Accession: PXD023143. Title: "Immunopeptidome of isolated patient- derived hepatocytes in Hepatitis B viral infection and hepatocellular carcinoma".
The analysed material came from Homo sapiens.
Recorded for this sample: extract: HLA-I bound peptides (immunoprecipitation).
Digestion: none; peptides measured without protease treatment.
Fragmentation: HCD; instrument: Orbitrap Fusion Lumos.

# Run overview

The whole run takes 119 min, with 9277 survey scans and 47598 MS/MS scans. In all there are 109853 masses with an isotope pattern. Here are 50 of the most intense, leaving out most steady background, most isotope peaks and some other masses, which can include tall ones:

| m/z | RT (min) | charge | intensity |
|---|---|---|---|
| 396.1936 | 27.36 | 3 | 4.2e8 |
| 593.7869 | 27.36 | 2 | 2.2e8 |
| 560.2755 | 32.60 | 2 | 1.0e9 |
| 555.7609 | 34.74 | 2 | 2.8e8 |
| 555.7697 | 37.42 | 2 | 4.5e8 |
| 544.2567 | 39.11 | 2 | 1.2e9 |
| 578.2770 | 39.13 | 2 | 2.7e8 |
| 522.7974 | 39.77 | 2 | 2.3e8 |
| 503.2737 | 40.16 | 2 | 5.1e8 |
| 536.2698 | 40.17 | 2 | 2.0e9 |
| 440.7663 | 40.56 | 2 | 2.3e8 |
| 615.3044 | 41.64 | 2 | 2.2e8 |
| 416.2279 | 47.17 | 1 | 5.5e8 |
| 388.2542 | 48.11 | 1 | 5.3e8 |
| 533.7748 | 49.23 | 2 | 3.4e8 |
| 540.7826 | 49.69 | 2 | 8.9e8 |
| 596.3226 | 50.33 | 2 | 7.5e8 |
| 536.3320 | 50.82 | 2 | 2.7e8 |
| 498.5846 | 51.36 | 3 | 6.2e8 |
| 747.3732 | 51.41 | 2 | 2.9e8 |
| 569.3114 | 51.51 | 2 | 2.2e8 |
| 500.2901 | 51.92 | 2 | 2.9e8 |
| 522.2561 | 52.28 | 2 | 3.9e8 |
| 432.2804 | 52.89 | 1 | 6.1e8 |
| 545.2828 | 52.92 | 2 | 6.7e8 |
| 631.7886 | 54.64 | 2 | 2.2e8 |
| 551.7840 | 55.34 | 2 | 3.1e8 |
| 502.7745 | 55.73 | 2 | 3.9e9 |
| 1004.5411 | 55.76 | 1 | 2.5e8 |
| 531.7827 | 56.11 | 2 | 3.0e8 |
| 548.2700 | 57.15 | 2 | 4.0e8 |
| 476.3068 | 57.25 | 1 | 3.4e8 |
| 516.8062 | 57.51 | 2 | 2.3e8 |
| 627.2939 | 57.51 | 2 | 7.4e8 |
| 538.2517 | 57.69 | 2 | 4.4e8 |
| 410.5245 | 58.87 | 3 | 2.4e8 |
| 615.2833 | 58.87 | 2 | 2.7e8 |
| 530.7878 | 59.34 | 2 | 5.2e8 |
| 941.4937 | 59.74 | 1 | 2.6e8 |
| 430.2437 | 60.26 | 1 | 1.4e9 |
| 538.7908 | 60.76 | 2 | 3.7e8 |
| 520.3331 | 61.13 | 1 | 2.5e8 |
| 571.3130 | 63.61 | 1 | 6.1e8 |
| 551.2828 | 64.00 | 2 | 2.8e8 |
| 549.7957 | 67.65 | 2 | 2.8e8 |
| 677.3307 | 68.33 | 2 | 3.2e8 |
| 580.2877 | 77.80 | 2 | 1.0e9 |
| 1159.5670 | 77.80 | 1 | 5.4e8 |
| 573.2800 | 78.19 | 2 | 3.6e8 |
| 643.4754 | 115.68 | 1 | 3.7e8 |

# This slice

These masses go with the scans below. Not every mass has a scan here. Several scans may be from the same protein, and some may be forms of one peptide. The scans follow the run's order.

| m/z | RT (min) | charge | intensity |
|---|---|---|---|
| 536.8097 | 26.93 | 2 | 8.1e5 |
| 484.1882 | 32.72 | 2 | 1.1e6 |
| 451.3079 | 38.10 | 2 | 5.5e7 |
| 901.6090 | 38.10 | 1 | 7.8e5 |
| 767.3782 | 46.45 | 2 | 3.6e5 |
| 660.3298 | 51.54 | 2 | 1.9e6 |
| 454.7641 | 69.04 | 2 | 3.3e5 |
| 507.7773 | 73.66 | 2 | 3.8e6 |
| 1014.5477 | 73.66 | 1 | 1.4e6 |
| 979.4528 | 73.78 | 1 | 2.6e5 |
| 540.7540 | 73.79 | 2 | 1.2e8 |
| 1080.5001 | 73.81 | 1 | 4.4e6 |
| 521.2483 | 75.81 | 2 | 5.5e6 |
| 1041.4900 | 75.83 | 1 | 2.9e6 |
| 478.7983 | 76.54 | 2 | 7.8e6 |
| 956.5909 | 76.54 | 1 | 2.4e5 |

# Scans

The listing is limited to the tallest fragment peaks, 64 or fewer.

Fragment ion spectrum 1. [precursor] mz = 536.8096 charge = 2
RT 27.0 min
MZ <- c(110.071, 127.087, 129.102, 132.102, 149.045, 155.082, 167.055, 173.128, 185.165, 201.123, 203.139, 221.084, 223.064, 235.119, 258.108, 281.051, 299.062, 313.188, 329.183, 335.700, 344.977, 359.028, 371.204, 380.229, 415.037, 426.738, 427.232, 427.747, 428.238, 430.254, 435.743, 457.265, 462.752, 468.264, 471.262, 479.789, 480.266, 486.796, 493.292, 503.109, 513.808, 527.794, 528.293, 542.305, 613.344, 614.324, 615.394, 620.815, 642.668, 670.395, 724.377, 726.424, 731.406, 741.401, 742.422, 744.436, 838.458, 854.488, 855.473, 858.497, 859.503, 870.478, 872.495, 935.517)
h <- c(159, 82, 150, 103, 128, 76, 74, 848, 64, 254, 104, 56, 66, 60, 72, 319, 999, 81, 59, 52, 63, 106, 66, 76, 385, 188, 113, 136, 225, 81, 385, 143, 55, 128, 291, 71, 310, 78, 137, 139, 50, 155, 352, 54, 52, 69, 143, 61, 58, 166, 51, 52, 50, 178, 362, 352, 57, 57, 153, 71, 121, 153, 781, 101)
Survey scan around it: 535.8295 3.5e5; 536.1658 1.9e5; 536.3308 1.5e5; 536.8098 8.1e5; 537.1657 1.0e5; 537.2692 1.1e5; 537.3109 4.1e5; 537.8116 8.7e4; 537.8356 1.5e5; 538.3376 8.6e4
Ions assigned: y1 (132.102); y2 (203.139); y5 (615.394); y6 (744.436); y7 (872.495); y8++ (493.292); b2 (201.123); b3 (329.183); b5 (614.324); b6 (742.422); b7 (870.478); b7++ (435.743); b8++ (471.262); y3-H2O (313.188); y6-H2O (726.424); y7-H2O (854.488); y7-NH3 (855.473); y7-H2O++ (427.747); y7-NH3++ (428.238); b7-H2O++ (426.738); b7-NH3++ (427.232); b8-NH3++ (462.752); a2 (173.128); p-NH3++ (528.293); internal-QE (258.108); internal-QERK (542.305)
Putative peptide: SLQERKQAL - secure
Protein: Lipid droplet-regulating VLDL assembly factor AUP1 (AUP1, Q9Y679)

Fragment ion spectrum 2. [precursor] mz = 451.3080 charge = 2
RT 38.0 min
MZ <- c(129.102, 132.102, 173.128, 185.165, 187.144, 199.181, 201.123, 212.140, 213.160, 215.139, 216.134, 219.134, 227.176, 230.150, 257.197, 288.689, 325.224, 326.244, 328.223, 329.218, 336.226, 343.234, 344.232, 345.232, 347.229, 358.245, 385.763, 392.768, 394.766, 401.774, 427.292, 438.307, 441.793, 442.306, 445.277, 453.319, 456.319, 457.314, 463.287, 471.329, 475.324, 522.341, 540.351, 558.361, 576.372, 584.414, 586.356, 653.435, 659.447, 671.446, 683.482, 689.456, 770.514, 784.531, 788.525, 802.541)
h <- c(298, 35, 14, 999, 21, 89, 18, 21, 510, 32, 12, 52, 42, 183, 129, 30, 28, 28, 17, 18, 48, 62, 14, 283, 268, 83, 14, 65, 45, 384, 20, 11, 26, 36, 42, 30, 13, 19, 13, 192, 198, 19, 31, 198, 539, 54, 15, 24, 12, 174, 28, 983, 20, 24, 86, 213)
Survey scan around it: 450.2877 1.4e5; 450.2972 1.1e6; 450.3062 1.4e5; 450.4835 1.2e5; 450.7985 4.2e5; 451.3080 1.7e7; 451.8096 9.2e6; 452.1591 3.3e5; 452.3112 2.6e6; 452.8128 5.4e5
Ions assigned: y1 (132.102); y2 (219.134); y3 (347.229); y4 (475.324); y5 (576.372); y5++ (288.689); y6 (689.456); y6++ (345.232); y7 (802.541); y7++ (401.774); b2 (213.160); b3 (326.244); b4 (427.292); b6 (683.482); b7 (770.514); b7++ (385.763); y2-H2O (201.123); y3-H2O (329.218); y4-H2O (457.314); y5-H2O (558.361); y6-H2O (671.446); y6-H2O++ (336.226); y7-H2O (784.531); y7-H2O++ (392.768); a2 (185.165); p-H2O++ (442.306); internal-LT-CO (187.144); internal-LL-CO (199.181); internal-TK-H2O (212.140); internal-LT (215.139); internal-KS (216.134); internal-LL (227.176); internal-TK (230.150); internal-KK (257.197); internal-LTK-H2O (325.224); internal-LLT (328.223); internal-LTK (343.234); internal-KKS (344.232); internal-TKK (358.245); internal-TKKS (445.277); internal-LLTK (456.319); internal-LTKK (471.329)
Putative peptide: VLLTKKSL - secure
Protein: Fatty acid synthase (FASN, P49327)

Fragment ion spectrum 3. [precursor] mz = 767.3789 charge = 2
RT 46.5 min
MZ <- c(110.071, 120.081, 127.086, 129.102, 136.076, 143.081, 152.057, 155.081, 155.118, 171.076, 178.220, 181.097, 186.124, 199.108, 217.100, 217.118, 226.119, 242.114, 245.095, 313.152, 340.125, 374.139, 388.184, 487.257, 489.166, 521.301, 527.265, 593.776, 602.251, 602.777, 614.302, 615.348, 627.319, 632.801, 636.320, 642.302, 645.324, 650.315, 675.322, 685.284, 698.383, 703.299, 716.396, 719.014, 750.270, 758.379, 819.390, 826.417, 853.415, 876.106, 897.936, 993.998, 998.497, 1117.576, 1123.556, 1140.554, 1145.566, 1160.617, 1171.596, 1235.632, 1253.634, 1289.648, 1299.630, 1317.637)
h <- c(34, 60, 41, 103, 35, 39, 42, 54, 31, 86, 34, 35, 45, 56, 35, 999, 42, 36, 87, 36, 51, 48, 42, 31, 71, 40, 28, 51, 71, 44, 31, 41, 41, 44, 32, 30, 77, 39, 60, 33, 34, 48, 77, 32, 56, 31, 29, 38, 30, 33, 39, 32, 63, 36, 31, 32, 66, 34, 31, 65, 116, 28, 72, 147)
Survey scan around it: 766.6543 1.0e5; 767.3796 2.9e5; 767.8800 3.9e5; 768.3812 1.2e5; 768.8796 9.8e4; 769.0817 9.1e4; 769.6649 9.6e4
Ions assigned: y2 (217.118); y11 (1160.617); y12 (1289.648); b2 (245.095); b3 (374.139); b4 (489.166); b5 (602.251); b6 (703.299); b11++ (602.777); b12 (1317.637); y2-H2O (199.108); b2-CH4SO (181.097); b6-H2O (685.284); b11-CH4SO (1140.554); b11-H2O++ (593.776); b12-CH4SO (1253.634); b12-H2O (1299.630); b12-H2O++ (650.315); a2 (217.100); p-H2O++ (758.379); internal-KG (186.124)
Putative peptide: M[Oxidation]PEDITKGTQSLPT - secure
Protein: Lipid droplet-regulating VLDL assembly factor AUP1 (AUP1, Q9Y679)

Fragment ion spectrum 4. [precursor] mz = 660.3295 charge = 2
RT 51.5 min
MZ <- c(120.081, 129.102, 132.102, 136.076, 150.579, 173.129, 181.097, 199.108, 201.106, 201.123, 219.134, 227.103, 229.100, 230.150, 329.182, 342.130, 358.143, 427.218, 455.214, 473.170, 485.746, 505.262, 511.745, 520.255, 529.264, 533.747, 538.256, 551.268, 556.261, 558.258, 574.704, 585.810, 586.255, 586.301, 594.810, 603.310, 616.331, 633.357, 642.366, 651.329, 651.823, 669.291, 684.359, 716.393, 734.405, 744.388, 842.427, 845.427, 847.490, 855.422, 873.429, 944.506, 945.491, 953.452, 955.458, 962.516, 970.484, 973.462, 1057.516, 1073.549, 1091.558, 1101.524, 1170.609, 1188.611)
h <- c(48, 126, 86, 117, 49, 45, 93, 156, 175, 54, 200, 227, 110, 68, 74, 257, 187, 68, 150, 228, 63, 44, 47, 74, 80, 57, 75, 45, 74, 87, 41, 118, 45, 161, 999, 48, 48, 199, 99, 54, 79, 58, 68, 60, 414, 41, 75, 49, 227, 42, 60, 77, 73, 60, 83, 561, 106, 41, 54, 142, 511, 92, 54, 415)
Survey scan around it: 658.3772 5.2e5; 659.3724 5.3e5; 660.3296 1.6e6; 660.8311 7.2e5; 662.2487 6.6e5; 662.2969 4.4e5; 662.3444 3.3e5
Ions assigned: y1 (132.102); y2 (219.134); y5 (505.262); y6 (633.357); y7 (734.405); y8 (847.490); y9 (962.516); y10 (1091.558); y11 (1188.611); y11++ (594.810); b2 (229.100); b3 (358.143); b4 (473.170); b5 (586.255); b9 (973.462); b10 (1101.524); b10++ (551.268); y2-H2O (201.123); y3-H2O (329.182); y6-NH3 (616.331); y7-H2O (716.393); y9-H2O (944.506); y9-NH3 (945.491); y10-H2O (1073.549); y11-H2O (1170.609); y11-H2O++ (585.810); y11-NH3++ (586.301); b6-H2O (669.291); b9-H2O (955.458); a2 (201.106); a5 (558.258); p-H2O++ (651.329); internal-PE-CO (199.108); internal-PE (227.103); internal-TK (230.150); internal-PED (342.130); internal-PEDI (455.214); internal-PEDIT (556.261); internal-PEDITK (684.359)
Putative peptide: MPEDITKGTQSL - secure
Protein: Lipid droplet-regulating VLDL assembly factor AUP1 (AUP1, Q9Y679)

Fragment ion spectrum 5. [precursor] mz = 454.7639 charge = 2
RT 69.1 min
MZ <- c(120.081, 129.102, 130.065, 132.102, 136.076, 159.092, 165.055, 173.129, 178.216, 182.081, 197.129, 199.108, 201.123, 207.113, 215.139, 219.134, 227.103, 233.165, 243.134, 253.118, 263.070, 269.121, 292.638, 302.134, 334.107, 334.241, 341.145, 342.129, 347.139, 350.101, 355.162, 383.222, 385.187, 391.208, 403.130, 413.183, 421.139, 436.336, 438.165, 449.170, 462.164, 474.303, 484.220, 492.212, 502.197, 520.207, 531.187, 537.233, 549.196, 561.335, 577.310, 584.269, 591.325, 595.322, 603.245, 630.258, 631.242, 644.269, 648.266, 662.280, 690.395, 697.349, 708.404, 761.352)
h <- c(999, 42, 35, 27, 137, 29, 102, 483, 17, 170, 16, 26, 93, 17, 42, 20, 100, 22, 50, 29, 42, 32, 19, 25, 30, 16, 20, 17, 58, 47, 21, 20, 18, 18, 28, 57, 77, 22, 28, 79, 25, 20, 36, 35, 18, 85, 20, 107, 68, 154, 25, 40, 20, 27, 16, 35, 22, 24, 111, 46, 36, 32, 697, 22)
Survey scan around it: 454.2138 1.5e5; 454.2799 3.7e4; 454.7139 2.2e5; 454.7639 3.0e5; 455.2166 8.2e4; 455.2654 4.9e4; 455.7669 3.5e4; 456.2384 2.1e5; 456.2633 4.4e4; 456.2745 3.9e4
Ions assigned: y1 (132.102); y2 (219.134); y4 (474.303); y5 (561.335); y6 (708.404); b2 (201.123); b5 (591.325); b6 (690.395); a2 (173.129); internal-FSR (391.208); imm(F) (120.081)
Putative peptide: SLFSRVSL - secure
Protein: Fatty acid synthase (FASN, P49327)

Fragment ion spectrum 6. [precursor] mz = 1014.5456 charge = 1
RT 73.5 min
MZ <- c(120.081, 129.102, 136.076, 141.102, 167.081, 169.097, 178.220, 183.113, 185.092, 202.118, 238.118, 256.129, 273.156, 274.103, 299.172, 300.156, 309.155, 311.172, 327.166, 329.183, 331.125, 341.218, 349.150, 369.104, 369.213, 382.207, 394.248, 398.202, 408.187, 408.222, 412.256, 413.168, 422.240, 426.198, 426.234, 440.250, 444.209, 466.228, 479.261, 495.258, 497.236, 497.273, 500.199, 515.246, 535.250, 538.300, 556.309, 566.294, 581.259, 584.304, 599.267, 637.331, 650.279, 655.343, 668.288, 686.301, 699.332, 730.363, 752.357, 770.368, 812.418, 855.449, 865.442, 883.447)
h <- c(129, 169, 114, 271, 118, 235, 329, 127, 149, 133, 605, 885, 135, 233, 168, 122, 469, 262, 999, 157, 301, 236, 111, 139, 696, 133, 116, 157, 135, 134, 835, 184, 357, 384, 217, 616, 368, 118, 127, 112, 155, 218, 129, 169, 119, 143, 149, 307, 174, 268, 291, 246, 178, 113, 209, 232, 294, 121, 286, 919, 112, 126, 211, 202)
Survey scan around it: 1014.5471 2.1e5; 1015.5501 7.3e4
Ions assigned: b2 (169.097); b3 (256.129); b4 (327.166); b5 (440.250); b6 (497.273); b7 (584.304); b8 (655.343); b9 (770.368); b10 (883.447); b5-H2O (422.240); b6-H2O (479.261); b7-H2O (566.294); b8-H2O (637.331); b9-H2O (752.357); b10-H2O (865.442); a2 (141.102); a4 (299.172); a5 (412.256); a7 (556.309); internal-SAD (274.103); internal-ADL (300.156); internal-SALG (329.183); internal-GSAD (331.125); internal-PSAL (369.213); internal-PSALG (426.234)
Putative peptide: APSALGSADLL - secure
Protein: Fatty acid synthase (FASN, P49327)

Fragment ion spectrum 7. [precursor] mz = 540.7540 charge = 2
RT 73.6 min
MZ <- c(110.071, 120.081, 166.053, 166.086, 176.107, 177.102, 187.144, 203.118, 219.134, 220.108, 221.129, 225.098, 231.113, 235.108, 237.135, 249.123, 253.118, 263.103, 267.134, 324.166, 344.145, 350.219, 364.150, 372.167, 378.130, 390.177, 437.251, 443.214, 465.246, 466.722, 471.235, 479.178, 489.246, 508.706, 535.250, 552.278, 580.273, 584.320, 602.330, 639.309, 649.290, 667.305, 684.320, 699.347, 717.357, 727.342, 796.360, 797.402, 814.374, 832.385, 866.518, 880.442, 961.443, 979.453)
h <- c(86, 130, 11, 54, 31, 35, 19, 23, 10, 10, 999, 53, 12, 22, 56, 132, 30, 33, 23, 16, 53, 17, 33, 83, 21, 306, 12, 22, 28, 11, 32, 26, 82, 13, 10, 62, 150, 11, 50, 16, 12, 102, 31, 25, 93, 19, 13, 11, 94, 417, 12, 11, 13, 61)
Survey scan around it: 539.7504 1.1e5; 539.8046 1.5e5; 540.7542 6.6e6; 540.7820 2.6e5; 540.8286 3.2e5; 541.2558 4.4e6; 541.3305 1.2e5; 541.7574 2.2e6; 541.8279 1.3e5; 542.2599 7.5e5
Ions assigned: y1 (166.086); y2 (253.118); y3 (390.177); y4 (489.246); y5 (602.330); y6 (717.357); y7 (832.385); y8 (979.453); b2 (249.123); b3 (364.150); b4 (479.178); y2-H2O (235.108); y3-H2O (372.167); y4-H2O (471.235); y5-H2O (584.320); y6-H2O (699.347); y7-H2O (814.374); y8-H2O (961.443); b2-H2O (231.113); a2 (221.129); internal-HS (225.098); internal-VH (237.135); internal-FD (263.103); internal-VHS (324.166); internal-DDI (344.145); internal-IVH (350.219); internal-FDD (378.130); internal-IVHS (437.251); internal-DDIV (443.214); internal-DIVH (465.246); imm(H) (110.071); imm(F) (120.081)
Putative peptide: TFDDIVHSF - secure
Protein: Fatty acid synthase (FASN, P49327)

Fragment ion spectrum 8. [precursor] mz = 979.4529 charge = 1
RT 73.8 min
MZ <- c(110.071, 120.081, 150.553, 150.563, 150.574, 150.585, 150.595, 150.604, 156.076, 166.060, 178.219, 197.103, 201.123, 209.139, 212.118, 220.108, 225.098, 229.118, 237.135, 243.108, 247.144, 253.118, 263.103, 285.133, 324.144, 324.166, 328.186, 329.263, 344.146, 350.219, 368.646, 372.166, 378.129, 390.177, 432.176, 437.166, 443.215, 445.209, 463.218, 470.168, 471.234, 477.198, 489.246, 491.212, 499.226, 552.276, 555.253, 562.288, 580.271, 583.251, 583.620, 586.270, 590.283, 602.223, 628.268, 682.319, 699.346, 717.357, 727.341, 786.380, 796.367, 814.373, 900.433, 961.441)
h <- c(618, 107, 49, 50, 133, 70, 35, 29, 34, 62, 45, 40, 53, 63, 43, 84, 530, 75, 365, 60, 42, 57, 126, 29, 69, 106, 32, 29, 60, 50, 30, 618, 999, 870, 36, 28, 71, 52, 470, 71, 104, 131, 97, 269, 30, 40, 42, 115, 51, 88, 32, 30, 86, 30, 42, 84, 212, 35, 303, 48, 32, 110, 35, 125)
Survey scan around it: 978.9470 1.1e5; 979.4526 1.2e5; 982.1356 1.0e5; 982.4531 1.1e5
Compared with scan 7, the neutral mass is about 101.05 Da lighter. Shared peaks include scan 7's y2, y3, y4 and y6. Shifted by that mass: that scan's b3 to 263.103 (b2 here), b4 to 378.129 (b3 here).
Ions assigned: y2 (253.118); y3 (390.177); y4 (489.246); y6 (717.357); b2 (263.103); b3 (378.129); b4 (491.212); b5 (590.283); b6 (727.341); b7 (814.373); y3-H2O (372.166); y4-H2O (471.234); y6-H2O (699.346); b7-H2O (796.367); a4 (463.218); a5 (562.288); a7 (786.380); p-H2O (961.441); internal-HS-CO (197.103); internal-DI-CO (201.123); internal-VH-CO (209.139); internal-HS (225.098); internal-DI (229.118); internal-VH (237.135); internal-VHS (324.166); internal-DIV (328.186); internal-DDI (344.146); internal-IVH (350.219); internal-DDIV (443.215); imm(H) (110.071); imm(F) (120.081)
Putative peptide: FDDIVHSF - secure
Protein: Fatty acid synthase (FASN, P49327)

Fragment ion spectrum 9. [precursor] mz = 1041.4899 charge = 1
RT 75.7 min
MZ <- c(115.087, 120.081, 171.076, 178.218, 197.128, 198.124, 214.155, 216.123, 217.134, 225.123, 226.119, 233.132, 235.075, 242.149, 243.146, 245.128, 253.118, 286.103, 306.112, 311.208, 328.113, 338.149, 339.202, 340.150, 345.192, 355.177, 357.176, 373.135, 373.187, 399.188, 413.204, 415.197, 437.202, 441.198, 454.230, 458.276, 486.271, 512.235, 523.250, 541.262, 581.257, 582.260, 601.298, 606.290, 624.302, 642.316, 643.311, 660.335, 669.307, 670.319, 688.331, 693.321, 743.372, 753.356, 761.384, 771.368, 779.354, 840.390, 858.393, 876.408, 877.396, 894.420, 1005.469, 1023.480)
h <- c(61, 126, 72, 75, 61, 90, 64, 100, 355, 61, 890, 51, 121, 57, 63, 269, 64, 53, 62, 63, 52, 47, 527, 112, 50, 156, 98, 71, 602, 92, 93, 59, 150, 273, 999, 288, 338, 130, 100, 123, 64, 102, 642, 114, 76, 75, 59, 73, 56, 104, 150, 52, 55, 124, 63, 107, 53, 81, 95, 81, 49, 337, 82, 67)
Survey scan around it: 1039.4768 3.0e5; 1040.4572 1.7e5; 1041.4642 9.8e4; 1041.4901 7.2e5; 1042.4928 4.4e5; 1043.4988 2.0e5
Ions assigned: y2 (253.118); y4 (441.198); y6 (669.307); y8 (894.420); b2 (245.128); b3 (373.187); b4 (486.271); b5 (601.298); b6 (688.331); b8 (876.408); y7-H2O (779.354); y8-NH3 (877.396); b6-H2O (670.319); b7-H2O (771.368); b8-H2O (858.393); a2 (217.134); a3 (345.192); a4 (458.276); a6 (660.335); p-H2O (1023.480); internal-PQL (339.202); internal-QLD (357.176); internal-PQLD (454.230); internal-PQLDS (541.262); imm(F) (120.081)
Putative peptide: FPQLDSTSF - secure
Protein: Fatty acid synthase (FASN, P49327)

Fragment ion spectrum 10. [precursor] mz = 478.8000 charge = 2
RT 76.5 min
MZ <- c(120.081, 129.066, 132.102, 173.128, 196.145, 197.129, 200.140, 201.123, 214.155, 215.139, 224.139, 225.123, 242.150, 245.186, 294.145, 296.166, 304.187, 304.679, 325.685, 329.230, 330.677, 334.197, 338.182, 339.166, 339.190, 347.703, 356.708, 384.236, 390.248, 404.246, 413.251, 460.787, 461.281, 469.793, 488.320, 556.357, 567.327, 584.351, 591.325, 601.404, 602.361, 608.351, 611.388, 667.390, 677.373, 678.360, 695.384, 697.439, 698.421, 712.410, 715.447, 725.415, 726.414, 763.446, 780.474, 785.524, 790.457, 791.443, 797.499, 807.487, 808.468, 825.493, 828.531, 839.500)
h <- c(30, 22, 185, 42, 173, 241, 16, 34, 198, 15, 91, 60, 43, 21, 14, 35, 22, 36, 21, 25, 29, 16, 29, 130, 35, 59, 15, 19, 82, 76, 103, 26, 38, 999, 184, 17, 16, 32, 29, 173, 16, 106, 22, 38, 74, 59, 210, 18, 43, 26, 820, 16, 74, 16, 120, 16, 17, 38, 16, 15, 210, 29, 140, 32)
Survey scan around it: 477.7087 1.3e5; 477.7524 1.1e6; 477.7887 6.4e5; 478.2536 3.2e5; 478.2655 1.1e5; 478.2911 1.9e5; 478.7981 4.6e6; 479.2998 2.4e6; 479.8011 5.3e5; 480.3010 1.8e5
Ions assigned: y1 (132.102); y2 (245.186); y4 (488.320); y5 (601.404); y6 (715.447); y7 (828.531); b2 (242.150); b6 (712.410); b6++ (356.708); b7 (825.493); b7++ (413.251); y6-H2O (697.439); y6-NH3 (698.421); b2-H2O (224.139); b2-NH3 (225.123); b3-H2O (338.182); b3-NH3 (339.166); b5-NH3 (608.351); b5-H2O++ (304.187); b5-NH3++ (304.679); b6-NH3 (695.384); b6-H2O++ (347.703); b7-H2O (807.487); b7-NH3 (808.468); b7-H2O++ (404.246); a2 (214.155); a7 (797.499); p-H2O++ (469.793); internal-SL-CO (173.128); internal-SL (201.123); internal-NLR (384.236)
Putative peptide: QLNLRSLL - probable
Protein: Fatty acid synthase (FASN, P49327)

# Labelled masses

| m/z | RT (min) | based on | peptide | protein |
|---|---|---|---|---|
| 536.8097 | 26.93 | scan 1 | SLQERKQAL | AUP1 |
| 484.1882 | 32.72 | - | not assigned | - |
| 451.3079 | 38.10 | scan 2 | VLLTKKSL | FASN |
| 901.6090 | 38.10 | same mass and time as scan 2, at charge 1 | VLLTKKSL | FASN |
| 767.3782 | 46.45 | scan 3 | M[Oxidation]PEDITKGTQSLPT | AUP1 |
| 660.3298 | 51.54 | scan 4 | MPEDITKGTQSL | AUP1 |
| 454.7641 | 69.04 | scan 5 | SLFSRVSL | FASN |
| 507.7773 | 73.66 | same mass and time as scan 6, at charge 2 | APSALGSADLL | FASN |
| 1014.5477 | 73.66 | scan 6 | APSALGSADLL | FASN |
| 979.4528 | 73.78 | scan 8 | FDDIVHSF | FASN |
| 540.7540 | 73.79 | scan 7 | TFDDIVHSF | FASN |
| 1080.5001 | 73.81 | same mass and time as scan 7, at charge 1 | TFDDIVHSF | FASN |
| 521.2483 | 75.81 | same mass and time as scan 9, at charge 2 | FPQLDSTSF | FASN |
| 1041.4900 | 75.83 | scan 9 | FPQLDSTSF | FASN |
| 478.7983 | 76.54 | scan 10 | QLNLRSLL | FASN |
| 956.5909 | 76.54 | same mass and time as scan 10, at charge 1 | QLNLRSLL | FASN |

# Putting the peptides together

- Scans 1, 3 and 4: 3 peptides of Lipid droplet-regulating VLDL assembly factor AUP1 (AUP1, Q9Y679). These scans cover residues 341-354 and 385-393 of its 410 residues.
- Scans 2, 5, 6, 7, 8, 9 and 10: 7 peptides of Fatty acid synthase (FASN, P49327). These scans cover residues 231-238, 545-553, 1303-1313, 1379-1386, 1712-1720 and 2216-2223 of its 2511 residues.